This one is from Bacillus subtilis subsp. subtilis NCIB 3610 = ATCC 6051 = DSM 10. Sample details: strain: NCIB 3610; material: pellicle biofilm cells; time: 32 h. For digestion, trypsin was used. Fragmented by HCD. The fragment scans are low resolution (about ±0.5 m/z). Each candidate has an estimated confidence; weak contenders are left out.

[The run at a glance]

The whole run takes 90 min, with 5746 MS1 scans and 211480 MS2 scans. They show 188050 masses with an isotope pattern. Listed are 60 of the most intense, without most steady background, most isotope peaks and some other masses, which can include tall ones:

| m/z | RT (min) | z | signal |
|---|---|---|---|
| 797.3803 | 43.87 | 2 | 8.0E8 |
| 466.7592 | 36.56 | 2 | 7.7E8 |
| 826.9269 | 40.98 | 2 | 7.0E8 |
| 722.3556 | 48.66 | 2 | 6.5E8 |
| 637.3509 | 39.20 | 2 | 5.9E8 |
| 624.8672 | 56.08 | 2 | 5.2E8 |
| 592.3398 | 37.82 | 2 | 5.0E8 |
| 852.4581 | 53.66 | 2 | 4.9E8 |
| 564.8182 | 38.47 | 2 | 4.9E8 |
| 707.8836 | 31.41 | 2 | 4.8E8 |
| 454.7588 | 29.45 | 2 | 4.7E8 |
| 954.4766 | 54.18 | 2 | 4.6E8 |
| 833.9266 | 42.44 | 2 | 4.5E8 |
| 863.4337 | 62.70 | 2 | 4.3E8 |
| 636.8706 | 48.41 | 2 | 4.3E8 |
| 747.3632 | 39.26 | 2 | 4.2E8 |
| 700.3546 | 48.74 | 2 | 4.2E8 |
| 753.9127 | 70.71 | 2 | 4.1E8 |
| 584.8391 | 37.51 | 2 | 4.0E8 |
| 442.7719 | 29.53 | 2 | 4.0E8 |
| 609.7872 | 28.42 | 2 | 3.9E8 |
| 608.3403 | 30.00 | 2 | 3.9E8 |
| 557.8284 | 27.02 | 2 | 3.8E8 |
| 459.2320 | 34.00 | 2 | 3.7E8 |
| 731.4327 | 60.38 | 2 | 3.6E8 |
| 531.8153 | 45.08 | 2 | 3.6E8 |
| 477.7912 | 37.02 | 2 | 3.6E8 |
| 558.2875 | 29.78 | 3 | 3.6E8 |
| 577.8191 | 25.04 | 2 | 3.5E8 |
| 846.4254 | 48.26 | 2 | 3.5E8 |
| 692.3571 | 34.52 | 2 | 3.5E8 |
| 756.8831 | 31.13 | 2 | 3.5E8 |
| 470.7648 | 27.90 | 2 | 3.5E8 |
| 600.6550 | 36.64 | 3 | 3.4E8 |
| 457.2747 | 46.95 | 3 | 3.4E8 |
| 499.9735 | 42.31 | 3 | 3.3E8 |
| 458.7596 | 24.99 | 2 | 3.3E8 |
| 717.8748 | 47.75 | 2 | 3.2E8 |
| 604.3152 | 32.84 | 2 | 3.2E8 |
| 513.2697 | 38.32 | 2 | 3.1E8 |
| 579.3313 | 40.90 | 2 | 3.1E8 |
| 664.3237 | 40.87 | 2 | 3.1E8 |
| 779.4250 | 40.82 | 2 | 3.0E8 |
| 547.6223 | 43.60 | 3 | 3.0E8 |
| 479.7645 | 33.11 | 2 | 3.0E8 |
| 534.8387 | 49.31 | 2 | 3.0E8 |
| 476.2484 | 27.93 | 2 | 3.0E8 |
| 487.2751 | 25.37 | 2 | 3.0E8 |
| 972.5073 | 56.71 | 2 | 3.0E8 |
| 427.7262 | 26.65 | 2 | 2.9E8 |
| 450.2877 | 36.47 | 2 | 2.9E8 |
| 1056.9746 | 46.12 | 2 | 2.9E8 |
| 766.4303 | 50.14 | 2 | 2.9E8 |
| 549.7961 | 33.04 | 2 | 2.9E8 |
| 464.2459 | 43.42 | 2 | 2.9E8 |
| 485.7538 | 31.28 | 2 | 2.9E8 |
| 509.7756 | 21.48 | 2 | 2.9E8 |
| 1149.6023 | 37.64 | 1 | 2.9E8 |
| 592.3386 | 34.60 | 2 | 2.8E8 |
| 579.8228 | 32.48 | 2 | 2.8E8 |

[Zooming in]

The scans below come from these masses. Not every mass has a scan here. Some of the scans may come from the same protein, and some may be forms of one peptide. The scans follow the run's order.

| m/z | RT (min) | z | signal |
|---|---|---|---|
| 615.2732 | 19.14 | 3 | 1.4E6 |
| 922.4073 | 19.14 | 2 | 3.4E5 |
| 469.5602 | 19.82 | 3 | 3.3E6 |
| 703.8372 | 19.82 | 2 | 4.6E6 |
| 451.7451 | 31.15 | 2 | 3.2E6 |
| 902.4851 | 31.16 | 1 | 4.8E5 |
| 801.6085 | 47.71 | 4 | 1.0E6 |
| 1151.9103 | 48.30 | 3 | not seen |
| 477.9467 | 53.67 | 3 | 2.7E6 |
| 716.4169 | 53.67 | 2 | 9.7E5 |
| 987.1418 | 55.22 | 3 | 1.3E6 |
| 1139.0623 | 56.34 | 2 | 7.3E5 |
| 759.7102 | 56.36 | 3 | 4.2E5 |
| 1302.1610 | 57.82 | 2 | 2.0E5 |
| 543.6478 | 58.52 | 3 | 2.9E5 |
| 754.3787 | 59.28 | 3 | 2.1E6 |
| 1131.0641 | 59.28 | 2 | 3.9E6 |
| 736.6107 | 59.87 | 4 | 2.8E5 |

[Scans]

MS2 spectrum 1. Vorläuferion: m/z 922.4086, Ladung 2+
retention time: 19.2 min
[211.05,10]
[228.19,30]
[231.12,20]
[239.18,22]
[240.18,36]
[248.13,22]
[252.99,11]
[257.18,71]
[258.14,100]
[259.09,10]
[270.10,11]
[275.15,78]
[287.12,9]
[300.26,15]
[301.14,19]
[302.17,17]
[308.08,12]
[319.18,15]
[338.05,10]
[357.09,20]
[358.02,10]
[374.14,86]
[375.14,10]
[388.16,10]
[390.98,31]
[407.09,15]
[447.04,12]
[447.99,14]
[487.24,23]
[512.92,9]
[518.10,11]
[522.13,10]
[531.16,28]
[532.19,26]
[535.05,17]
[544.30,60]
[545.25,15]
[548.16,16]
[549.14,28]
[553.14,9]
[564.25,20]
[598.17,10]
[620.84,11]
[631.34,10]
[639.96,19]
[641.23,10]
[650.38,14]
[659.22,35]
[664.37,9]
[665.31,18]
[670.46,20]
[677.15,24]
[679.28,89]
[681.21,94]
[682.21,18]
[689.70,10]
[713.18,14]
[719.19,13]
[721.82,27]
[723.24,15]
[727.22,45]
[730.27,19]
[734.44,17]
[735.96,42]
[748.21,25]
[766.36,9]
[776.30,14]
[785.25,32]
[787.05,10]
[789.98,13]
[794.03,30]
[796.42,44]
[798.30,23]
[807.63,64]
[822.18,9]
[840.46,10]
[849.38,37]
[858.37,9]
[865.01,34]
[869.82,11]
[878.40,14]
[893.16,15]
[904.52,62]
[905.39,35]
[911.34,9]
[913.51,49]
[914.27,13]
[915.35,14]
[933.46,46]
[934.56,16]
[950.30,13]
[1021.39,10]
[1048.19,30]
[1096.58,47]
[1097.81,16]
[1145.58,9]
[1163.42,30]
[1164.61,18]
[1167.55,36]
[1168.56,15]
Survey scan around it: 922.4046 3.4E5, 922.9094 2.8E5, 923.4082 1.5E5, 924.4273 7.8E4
Candidate: DDC(cam)GTQAYHDHGIVQK
Certainty: almost certain, 99%
From: Delta-aminolevulinic acid dehydratase (hemB, P30950)
Assignments: 275.15 is y2 +QK; 374.14 is y3 +V; 487.24 is y4 +I; 544.30 is y5 +G; 796.42 is y7 +DH; 933.46 is y8 +H; 1096.58 is y9 +Y; 1167.55 is y10 +A; 807.63 is y14^2; 865.01 is y15^2 +D; 231.12 is b2 +DD; 390.98 is b3 +C(cam); 447.99 is b4 +G; 549.14 is b5 +T; 677.15 is b6 +Q; 748.21 is b7 +A; 911.34 is b8 +Y; 1163.42 is b10 +HD; 679.28 is b12^2 +HG; 735.96 is b13^2 +I; 785.25 is b14^2 +V; 849.38 is b15^2 +Q; 257.18 is y2-H2O; 664.37 is y6-NH3; 531.16 is b5-H2O; 659.22 is b6-H2O; 730.27 is b7-H2O; 913.51 is precursor-H2O^2; 375.14 is y3+i; 545.25 is y5+i; 934.56 is y8+i; 1164.61 is b10+i; 1168.56 is y10+i

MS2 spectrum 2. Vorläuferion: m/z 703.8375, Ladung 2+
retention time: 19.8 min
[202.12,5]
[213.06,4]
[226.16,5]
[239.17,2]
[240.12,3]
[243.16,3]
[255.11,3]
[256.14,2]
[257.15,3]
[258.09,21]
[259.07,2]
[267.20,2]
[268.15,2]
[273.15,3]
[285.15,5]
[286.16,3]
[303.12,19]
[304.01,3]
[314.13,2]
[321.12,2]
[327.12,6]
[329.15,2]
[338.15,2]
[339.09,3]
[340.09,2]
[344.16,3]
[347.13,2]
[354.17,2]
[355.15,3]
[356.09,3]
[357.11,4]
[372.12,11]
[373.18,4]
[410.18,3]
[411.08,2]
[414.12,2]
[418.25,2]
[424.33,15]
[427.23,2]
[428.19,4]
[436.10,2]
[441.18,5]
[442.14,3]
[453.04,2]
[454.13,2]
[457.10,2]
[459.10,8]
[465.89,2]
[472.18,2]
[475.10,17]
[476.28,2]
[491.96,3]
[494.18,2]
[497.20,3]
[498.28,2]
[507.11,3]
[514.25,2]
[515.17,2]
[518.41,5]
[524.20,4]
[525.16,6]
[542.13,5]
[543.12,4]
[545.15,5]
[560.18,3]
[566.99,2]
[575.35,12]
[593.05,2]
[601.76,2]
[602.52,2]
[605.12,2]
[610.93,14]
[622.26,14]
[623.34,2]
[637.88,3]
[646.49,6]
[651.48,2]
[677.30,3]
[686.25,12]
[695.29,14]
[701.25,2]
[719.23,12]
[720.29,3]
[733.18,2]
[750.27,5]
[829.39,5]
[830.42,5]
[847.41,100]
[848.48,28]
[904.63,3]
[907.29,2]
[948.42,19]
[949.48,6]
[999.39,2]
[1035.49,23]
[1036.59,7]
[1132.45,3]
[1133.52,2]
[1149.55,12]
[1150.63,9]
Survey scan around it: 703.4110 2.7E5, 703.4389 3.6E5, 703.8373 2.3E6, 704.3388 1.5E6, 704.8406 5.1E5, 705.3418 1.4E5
Candidate: DAANSTPQFGDRK
Certainty: almost certain, 99%
From: Delta-aminolevulinic acid dehydratase (hemB, P30950)
Assignments: 303.12 is y2 +RK; 418.25 is y3 +D; 622.26 is y5 +FG; 750.27 is y6 +Q; 847.41 is y7 +P; 424.33 is y7^2; 948.42 is y8 +T; 1035.49 is y9 +S; 1149.55 is y10 +N; 575.35 is y10^2; 610.93 is y11^2 +A; 258.09 is b3 +DAA; 372.12 is b4 +N; 459.10 is b5 +S; 560.18 is b6 +T; 285.15 is y2-H2O; 829.39 is y7-H2O; 1132.45 is y10-NH3; 240.12 is b3-H2O; 355.15 is b4-NH3; 441.18 is b5-H2O; 542.13 is b6-H2O; 344.16 is a4; 475.10 is y4 or y8^2; 623.34 is y5+i; 848.48 is y7+i; 949.48 is y8+i; 1036.59 is y9+i; 1133.52 is y10-NH3+i; 1150.63 is y10+i

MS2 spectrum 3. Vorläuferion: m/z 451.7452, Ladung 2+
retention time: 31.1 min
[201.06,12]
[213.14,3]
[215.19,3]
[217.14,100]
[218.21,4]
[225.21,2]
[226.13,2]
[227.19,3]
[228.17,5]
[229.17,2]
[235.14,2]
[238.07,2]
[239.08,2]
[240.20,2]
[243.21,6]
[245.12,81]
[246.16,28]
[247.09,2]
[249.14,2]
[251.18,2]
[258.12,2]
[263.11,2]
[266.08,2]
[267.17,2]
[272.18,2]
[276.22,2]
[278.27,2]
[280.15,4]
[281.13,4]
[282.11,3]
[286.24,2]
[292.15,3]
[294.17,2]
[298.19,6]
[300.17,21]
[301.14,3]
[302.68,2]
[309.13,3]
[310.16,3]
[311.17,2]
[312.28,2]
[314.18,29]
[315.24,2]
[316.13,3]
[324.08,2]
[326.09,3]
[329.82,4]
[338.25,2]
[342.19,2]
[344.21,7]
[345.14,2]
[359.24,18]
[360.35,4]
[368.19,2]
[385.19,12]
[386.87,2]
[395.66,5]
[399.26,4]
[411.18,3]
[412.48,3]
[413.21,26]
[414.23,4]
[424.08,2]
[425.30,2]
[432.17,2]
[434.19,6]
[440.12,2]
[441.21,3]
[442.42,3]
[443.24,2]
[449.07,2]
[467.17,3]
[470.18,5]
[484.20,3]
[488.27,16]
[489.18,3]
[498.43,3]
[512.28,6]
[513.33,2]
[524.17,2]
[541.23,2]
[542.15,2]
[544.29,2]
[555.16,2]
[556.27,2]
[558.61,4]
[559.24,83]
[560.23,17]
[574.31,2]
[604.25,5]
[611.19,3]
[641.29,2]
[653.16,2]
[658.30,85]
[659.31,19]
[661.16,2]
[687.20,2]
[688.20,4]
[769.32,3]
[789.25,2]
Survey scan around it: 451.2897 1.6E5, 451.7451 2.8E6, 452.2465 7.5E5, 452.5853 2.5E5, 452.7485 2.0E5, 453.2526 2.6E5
Candidate: DEVAELVK
Certainty: almost certain, 99%
From: Delta-aminolevulinic acid dehydratase (hemB, P30950)
Assignments: 359.24 is y3 +LVK; 488.27 is y4 +E; 559.24 is y5 +A; 658.30 is y6 +V; 245.12 is b2 +DE; 344.21 is b3 +V; 385.19 is y7-H2O^2; 326.09 is b3-H2O; 217.14 is a2; 316.13 is a3; 360.35 is y3+i; 489.18 is y4+i; 560.23 is y5+i; 659.31 is y6+i

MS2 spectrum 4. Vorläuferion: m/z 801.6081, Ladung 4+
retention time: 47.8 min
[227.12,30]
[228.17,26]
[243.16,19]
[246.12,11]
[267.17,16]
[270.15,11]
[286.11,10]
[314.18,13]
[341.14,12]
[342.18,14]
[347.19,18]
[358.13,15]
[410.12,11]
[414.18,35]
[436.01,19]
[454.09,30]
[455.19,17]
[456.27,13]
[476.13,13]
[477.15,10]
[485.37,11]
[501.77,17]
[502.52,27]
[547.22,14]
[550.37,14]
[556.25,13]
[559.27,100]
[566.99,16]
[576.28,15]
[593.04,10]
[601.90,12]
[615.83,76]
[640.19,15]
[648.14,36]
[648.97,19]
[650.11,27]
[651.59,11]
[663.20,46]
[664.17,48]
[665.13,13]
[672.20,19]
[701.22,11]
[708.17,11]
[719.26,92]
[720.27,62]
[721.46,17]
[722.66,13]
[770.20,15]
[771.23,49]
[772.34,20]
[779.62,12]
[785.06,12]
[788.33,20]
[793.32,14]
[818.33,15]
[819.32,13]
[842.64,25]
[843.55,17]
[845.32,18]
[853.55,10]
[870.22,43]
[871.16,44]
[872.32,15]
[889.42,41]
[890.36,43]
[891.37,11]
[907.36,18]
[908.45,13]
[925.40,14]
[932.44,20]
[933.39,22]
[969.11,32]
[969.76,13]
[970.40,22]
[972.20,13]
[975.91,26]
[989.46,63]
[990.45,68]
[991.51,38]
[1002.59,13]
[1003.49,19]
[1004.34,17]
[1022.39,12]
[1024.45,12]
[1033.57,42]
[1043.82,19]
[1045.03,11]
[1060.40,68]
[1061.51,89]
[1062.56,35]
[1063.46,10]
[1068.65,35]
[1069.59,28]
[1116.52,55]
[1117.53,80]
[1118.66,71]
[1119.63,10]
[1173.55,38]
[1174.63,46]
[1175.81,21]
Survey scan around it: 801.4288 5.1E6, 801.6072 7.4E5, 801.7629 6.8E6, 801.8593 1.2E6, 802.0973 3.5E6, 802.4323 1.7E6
Candidate: EHFPEMVVVADTC(cam)LC(cam)EYTDHGHC(cam)GLVK
Certainty: almost certain, 99%
From: Delta-aminolevulinic acid dehydratase (hemB, P30950)
Assignments: 246.12 is y2 +VK; 576.28 is y5 +C(cam)GL; 770.20 is y7 +GH; 907.36 is y8 +H; 1022.39 is y9 +D; 788.33 is y13^2; 267.17 is b2 +EH; 414.18 is b3 +F; 640.19 is b5 +PE; 771.23 is b6 +M; 870.22 is b7 +V; 485.37 is b8^2 +V; 341.14 is y3-H2O; 342.18 is y3-NH3; 889.42 is y8-H2O; 1068.65 is y18^2 or b9; 772.34 is b6+i; 908.45 is y8+i

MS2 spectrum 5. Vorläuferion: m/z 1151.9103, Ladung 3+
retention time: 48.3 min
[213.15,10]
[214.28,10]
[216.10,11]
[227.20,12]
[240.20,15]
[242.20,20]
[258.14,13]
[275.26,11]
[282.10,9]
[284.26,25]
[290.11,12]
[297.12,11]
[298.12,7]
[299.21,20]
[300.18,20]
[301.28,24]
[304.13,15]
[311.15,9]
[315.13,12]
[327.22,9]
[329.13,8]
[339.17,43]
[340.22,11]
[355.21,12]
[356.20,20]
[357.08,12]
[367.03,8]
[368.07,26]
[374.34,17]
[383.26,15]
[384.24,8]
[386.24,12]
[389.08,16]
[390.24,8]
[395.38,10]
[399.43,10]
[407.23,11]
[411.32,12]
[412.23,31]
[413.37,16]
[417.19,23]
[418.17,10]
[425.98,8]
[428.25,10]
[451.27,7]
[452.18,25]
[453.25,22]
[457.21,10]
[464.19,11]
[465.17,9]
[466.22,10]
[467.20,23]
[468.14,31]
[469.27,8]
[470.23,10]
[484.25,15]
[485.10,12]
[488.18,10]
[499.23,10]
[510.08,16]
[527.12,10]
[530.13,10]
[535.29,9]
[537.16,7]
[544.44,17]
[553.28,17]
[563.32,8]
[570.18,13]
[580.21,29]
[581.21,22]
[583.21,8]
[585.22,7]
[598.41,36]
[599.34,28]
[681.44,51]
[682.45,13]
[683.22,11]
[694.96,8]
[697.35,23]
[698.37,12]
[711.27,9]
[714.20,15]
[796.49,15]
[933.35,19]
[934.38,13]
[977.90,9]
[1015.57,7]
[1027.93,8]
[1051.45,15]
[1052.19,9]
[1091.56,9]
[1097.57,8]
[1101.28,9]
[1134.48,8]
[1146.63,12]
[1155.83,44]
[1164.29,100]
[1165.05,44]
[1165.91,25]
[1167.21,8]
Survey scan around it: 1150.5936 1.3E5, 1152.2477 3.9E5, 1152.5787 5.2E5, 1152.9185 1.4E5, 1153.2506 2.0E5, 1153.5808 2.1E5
Against scan 1, the neutral mass is about 1609.91 Da heavier. Shared peaks include that scan's y2, y3, y5 and y7.
Candidate: LGIQSVIVFGIPEEKDDC(cam)GTQAYHDHGIVQK
Certainty: almost certain, 99%
From: Delta-aminolevulinic acid dehydratase (hemB, P30950)
Assignments: 275.26 is y2 +QK; 374.34 is y3 +V; 544.44 is y5 +GI; 681.44 is y6 +H; 796.49 is y7 +D; 1164.29 is y20^2; 284.26 is b3 +LGI; 412.23 is b4 +Q; 499.23 is b5 +S; 598.41 is b6 +V; 258.14 is y2-NH3; 682.45 is y6+i

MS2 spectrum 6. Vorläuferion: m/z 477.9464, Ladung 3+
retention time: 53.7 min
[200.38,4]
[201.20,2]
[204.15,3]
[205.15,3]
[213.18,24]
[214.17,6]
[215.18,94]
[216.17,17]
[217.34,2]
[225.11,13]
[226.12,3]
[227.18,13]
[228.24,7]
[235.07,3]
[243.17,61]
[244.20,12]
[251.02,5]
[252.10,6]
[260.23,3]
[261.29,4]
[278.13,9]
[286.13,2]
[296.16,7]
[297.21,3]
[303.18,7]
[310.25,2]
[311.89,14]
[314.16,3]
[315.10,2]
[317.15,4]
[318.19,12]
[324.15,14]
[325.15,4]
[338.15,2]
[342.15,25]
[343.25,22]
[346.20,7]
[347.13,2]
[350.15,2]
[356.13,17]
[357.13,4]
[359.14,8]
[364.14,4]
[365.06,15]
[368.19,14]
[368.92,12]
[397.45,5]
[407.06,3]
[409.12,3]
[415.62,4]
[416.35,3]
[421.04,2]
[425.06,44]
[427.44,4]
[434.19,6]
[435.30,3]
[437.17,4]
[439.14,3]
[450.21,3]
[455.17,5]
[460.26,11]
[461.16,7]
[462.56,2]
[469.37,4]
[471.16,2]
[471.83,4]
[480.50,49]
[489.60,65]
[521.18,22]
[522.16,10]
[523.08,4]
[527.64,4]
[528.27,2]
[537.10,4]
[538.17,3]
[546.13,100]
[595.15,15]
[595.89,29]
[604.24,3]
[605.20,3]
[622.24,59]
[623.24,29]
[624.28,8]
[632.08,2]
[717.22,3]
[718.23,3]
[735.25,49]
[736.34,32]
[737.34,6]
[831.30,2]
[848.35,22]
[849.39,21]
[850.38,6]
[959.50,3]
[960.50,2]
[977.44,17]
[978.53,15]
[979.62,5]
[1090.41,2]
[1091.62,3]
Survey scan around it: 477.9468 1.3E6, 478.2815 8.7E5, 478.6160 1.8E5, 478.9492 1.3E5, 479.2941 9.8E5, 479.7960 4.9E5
Candidate: EIVLEILTSMKR
Certainty: almost certain, 99%
From: Delta-aminolevulinic acid dehydratase (hemB, P30950)
Assignments: 303.18 is y2 +KR; 434.19 is y3 +M; 521.18 is y4 +S; 622.24 is y5 +T; 735.25 is y6 +L; 368.19 is y6^2; 848.35 is y7 +I; 425.06 is y7^2; 977.44 is y8 +E; 489.60 is y8^2; 546.13 is y9^2 +L; 595.15 is y10^2 +V; 243.17 is b2 +EI; 342.15 is b3 +V; 455.17 is b4 +L; 286.13 is y2-NH3; 604.24 is y5-H2O; 225.11 is b2-H2O; 324.15 is b3-H2O; 437.17 is b4-H2O; 215.18 is a2; 314.16 is a3; 522.16 is y4+i; 623.24 is y5+i

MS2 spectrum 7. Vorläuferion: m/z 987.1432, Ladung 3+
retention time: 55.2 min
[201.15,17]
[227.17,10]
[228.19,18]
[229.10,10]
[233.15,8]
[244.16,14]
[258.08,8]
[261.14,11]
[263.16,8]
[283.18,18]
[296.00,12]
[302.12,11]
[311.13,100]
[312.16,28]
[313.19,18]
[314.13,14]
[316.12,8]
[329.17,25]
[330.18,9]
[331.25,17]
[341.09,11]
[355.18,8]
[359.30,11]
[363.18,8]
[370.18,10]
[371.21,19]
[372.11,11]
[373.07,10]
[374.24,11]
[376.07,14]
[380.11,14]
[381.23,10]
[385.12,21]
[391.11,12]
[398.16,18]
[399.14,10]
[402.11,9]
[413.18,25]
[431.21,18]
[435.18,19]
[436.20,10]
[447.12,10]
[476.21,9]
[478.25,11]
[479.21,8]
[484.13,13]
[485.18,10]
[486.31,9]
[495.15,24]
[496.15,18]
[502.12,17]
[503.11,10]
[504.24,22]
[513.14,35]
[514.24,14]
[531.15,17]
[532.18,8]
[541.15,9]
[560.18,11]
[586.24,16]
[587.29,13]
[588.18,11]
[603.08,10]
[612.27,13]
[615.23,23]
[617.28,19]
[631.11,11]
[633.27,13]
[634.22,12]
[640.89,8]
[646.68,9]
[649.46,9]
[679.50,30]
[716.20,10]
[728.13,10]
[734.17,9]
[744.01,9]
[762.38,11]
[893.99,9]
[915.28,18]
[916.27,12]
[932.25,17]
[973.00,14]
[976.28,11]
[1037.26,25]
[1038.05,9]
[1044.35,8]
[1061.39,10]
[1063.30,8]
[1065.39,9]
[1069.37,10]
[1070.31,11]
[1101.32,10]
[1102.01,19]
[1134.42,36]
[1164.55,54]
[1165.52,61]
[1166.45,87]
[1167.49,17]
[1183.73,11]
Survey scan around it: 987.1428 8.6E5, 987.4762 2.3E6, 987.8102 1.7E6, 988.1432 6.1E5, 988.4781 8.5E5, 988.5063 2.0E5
Candidate: EAQSDVEEGADFLIVKPSLSYMDIM(ox)R
Certainty: more likely than not, 75%
Alternatives: EAQSDVEEGADFLIVKPSLSYM(ox)DIMR (less likely, 15%)
From: Delta-aminolevulinic acid dehydratase (hemB, P30950)
Assignments for the leading candidate: 435.18 is y3 +IM(ox)R; 1044.35 is y8; 1101.32 is y19^2; 1165.52 is y20^2 +E; 201.15 is b2 +EA; 329.17 is b3 +Q; 531.15 is b5 +SD; 311.13 is b3-H2O; 398.16 is b4-H2O; 513.14 is b5-H2O; 612.27 is b6-H2O; 915.28 is y15^2 or b17^2; 514.24 is b5-H2O+i; 532.18 is b5+i

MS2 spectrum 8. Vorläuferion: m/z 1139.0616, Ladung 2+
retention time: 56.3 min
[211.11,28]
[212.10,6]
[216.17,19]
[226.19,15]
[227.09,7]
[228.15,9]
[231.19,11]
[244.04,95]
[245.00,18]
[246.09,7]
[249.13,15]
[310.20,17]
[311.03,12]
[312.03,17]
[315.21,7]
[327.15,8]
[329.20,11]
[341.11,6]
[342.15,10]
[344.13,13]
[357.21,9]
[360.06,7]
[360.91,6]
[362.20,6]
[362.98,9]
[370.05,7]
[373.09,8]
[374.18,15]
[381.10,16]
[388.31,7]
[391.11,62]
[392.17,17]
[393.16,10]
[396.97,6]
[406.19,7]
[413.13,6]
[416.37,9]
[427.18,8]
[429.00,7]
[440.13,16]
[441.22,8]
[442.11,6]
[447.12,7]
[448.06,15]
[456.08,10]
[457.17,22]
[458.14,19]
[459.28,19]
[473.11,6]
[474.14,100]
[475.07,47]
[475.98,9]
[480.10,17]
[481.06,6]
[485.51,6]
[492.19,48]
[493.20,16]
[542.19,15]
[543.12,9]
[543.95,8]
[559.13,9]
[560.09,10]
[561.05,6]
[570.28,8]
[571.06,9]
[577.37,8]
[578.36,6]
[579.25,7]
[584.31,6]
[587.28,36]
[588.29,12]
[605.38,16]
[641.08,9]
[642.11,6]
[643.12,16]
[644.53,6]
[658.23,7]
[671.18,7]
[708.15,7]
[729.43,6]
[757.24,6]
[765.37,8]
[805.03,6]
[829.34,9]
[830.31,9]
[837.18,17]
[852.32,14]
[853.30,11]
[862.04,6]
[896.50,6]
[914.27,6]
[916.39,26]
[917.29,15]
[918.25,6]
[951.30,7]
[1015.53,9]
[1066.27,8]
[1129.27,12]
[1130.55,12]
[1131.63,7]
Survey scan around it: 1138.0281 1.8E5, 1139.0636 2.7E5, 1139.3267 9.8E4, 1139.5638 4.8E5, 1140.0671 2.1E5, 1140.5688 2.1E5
Candidate: NEFTLPLVAYNVSGEYSM(ox)VK
Certainty: almost certain, 99%
From: Delta-aminolevulinic acid dehydratase (hemB, P30950)
Assignments: 246.09 is y2 +VK; 393.16 is y3 +M(ox); 480.10 is y4 +S; 643.12 is y5 +Y; 829.34 is y7 +GE; 916.39 is y8 +S; 1015.53 is y9 +V; 244.04 is b2 +NE; 391.11 is b3 +F; 492.19 is b4 +T; 605.38 is b5 +L; 228.15 is y2-H2O; 373.09 is b3-H2O; 374.18 is b3-NH3; 474.14 is b4-H2O; 587.28 is b5-H2O; 896.50 is b8-H2O; 392.17 is b3+i; 481.06 is y4+i; 493.20 is b4+i; 917.29 is y8+i

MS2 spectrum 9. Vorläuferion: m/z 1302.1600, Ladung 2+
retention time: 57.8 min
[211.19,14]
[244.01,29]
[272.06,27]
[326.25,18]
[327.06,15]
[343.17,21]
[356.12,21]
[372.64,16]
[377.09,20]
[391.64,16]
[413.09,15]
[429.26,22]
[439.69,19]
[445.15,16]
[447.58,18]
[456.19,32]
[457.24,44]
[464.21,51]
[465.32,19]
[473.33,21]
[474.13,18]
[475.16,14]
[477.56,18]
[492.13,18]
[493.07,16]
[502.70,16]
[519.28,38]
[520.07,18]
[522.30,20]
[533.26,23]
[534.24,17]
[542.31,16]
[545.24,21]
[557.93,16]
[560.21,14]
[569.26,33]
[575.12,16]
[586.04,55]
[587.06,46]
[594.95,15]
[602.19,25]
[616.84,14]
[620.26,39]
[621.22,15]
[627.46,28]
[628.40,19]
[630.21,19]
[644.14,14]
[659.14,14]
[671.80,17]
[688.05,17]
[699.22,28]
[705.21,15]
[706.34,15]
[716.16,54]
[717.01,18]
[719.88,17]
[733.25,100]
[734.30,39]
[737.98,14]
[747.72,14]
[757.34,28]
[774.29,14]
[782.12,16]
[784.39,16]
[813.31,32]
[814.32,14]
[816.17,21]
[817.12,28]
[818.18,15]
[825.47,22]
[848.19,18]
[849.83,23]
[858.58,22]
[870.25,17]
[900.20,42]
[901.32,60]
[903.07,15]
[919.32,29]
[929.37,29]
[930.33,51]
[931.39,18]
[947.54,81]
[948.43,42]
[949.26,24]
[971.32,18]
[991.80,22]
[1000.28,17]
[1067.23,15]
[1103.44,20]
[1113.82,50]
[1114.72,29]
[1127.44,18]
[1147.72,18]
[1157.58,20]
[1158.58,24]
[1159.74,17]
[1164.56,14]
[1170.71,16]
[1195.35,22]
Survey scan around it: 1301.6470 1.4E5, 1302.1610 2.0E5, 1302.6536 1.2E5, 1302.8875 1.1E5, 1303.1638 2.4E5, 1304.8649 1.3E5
Candidate: DVKNEFTLPLVAYNVSGEYSMVK
Certainty: almost certain, 99%
From: Delta-aminolevulinic acid dehydratase (hemB, P30950)
Assignments: 377.09 is y3 +MVK; 464.21 is y4 +S; 627.46 is y5 +Y; 813.31 is y7 +GE; 900.20 is y8 +S; 343.17 is b3 +DVK; 457.24 is b4 +N; 586.04 is b5 +E; 733.25 is b6 +F; 947.54 is b8 +TL; 1157.58 is b10 +PL; 326.25 is b3-NH3; 569.26 is b5-NH3; 716.16 is b6-NH3; 929.37 is b8-H2O; 930.33 is b8-NH3; 429.26 is a4; 465.32 is y4+i; 717.01 is b6-NH3+i; 734.30 is b6+i; 814.32 is y7+i; 931.39 is b8-NH3+i; 948.43 is b8+i

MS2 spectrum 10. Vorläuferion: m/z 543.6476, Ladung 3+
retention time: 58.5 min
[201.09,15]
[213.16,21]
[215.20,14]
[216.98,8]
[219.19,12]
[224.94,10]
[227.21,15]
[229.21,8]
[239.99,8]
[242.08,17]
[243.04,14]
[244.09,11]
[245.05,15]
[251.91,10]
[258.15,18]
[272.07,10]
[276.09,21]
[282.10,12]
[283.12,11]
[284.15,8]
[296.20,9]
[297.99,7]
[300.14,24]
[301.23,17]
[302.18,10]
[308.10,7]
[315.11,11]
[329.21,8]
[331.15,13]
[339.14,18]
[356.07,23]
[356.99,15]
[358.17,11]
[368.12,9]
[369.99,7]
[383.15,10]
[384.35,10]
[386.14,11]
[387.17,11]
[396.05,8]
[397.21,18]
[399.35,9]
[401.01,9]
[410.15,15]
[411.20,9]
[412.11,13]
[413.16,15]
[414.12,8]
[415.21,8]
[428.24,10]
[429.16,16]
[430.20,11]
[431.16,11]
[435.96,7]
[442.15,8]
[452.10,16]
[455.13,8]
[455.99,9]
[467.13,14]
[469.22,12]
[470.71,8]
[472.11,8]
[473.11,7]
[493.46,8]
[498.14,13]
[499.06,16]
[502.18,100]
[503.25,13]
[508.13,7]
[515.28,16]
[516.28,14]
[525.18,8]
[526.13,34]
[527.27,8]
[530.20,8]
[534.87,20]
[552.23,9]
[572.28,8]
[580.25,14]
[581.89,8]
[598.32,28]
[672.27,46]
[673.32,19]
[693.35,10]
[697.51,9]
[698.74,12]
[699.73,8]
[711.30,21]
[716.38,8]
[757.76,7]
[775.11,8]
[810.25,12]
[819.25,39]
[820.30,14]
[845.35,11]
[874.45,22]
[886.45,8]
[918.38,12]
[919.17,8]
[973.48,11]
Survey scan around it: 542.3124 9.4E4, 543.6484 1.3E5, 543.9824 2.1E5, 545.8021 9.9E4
Candidate: LGIQSVIVFGIPEEK
Certainty: almost certain, 99%
From: Delta-aminolevulinic acid dehydratase (hemB, P30950)
Assignments: 276.09 is y2 +EK; 502.18 is y4 +PE; 308.10 is y5^2 +I; 672.27 is y6 +G; 819.25 is y7 +F; 410.15 is y7^2; 918.38 is y8 +V; 412.11 is b4; 598.32 is b6 +SV; 711.30 is b7 +I; 580.25 is b6-H2O; 503.25 is y4+i; 820.30 is y7+i

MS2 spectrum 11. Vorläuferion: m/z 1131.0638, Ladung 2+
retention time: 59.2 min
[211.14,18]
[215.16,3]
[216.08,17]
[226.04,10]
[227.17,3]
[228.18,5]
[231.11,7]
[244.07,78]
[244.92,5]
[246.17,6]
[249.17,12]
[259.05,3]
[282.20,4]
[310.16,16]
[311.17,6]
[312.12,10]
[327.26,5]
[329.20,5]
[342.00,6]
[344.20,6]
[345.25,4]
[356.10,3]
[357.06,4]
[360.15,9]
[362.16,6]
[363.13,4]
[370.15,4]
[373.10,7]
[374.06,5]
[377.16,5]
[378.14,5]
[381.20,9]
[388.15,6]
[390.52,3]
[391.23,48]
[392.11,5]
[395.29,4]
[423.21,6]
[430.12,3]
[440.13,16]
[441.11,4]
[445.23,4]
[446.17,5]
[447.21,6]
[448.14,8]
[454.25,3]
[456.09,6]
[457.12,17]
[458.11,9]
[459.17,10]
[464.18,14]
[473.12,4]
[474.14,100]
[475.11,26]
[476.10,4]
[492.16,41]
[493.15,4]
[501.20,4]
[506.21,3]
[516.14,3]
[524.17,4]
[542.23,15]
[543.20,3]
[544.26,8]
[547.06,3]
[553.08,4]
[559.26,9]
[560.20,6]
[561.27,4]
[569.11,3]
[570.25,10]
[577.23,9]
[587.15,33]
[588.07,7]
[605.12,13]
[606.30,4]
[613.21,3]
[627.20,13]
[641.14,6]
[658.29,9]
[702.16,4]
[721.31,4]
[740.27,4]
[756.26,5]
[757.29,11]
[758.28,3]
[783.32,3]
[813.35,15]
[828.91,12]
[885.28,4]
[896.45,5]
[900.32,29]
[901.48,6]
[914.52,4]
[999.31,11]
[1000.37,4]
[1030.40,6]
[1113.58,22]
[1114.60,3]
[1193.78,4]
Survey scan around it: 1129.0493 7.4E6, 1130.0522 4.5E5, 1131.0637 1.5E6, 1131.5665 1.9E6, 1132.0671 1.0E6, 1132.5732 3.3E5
Compared with scan 8, the neutral mass is about 16.00 Da lighter. The peaks in common include that scan's b2, b3, b4, b5 and y2. Shifted by that mass: that scan's y3 to 377.16, y4 to 464.18, y5 to 627.20, y7 to 813.35, y8 to 900.32.
Candidate: NEFTLPLVAYNVSGEYSMVK
Certainty: almost certain, 99%
From: Delta-aminolevulinic acid dehydratase (hemB, P30950)
Assignments: 246.17 is y2 +VK; 377.16 is y3 +M; 464.18 is y4 +S; 627.20 is y5 +Y; 756.26 is y6 +E; 813.35 is y7 +G; 900.32 is y8 +S; 999.31 is y9 +V; 1113.58 is y10 +N; 828.91 is y15^2; 244.07 is b2 +NE; 391.23 is b3 +F; 492.16 is b4 +T; 605.12 is b5 +L; 702.16 is b6 +P; 914.52 is b8 +LV; 228.18 is y2-H2O; 360.15 is y3-NH3; 446.17 is y4-H2O; 447.21 is y4-NH3; 226.04 is b2-H2O; 373.10 is b3-H2O; 474.14 is b4-H2O; 587.15 is b5-H2O; 896.45 is b8-H2O; 216.08 is a2; 577.23 is a5; 392.11 is b3+i; 493.15 is b4+i; 606.30 is b5+i; 901.48 is y8+i; 1000.37 is y9+i; 1114.60 is y10+i

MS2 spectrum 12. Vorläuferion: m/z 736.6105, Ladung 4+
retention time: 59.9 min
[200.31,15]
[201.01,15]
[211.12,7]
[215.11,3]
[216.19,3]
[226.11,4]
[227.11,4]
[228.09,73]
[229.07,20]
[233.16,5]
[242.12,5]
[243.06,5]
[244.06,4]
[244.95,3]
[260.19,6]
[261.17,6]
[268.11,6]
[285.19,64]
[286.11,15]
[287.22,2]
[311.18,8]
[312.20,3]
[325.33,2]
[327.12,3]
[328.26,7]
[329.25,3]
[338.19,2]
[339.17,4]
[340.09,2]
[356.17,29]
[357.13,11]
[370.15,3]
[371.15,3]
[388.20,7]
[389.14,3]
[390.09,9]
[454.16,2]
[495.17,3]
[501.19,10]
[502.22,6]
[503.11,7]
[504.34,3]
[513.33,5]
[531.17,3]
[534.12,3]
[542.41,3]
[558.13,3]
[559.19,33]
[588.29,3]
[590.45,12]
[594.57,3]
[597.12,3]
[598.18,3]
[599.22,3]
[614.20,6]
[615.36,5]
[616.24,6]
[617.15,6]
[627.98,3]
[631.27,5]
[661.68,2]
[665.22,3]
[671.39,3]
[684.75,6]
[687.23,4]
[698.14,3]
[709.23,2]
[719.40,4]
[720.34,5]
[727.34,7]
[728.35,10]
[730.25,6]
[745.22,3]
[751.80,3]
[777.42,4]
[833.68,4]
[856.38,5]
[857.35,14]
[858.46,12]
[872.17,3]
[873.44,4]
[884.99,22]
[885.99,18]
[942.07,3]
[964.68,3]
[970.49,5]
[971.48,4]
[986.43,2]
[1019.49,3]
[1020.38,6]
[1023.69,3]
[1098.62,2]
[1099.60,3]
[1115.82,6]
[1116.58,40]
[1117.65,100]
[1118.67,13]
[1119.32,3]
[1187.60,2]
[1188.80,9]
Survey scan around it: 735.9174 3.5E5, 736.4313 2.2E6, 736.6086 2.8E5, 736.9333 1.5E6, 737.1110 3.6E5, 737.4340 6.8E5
Candidate: EAQSDVEEGADFLIVKPSLSYMDIMR
Certainty: about even, 50%
From: Delta-aminolevulinic acid dehydratase (hemB, P30950), if the peptide is right
Assignments: 665.22 is y5; 201.01 is b2 +EA; 531.17 is b5 +QSD; 311.18 is b3-H2O; 857.35 is b16-H2O^2

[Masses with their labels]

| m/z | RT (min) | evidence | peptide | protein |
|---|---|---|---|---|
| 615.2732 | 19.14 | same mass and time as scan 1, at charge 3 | DDC(cam)GTQAYHDHGIVQK | hemB |
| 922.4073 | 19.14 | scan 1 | DDC(cam)GTQAYHDHGIVQK | hemB |
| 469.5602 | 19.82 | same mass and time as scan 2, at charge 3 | DAANSTPQFGDRK | hemB |
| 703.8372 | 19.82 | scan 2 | DAANSTPQFGDRK | hemB |
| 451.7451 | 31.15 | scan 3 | DEVAELVK | hemB |
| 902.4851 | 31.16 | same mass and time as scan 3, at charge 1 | DEVAELVK | hemB |
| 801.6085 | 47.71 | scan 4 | EHFPEMVVVADTC(cam)LC(cam)EYTDHGHC(cam)GLVK | hemB |
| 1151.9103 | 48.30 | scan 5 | LGIQSVIVFGIPEEKDDC(cam)GTQAYHDHGIVQK | hemB |
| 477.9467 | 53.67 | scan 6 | EIVLEILTSMKR | hemB |
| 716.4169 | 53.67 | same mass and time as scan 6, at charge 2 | EIVLEILTSMKR | hemB |
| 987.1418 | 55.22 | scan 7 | EAQSDVEEGADFLIVKPSLSYMDIM(ox)R (site uncertain) | hemB |
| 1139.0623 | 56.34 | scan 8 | NEFTLPLVAYNVSGEYSM(ox)VK | hemB |
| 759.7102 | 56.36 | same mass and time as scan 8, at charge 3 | NEFTLPLVAYNVSGEYSM(ox)VK | hemB |
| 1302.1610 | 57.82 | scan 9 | DVKNEFTLPLVAYNVSGEYSMVK | hemB |
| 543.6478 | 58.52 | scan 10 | LGIQSVIVFGIPEEK | hemB |
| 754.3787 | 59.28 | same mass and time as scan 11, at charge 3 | NEFTLPLVAYNVSGEYSMVK | hemB |
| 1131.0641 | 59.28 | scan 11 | NEFTLPLVAYNVSGEYSMVK | hemB |
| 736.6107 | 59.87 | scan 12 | EAQSDVEEGADFLIVKPSLSYMDIMR (only a guess) | hemB, if the peptide is right |

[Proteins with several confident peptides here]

- Scans 1, 2, 3, 4, 5, 6, 7, 8, 9, 10 and 11: 10 peptides of Delta-aminolevulinic acid dehydratase (hemB, P30950). These scans cover residues 63-101, 108-134, 206-218, 233-281 and 293-304 of its 324 residues. Scan 12 may belong here too.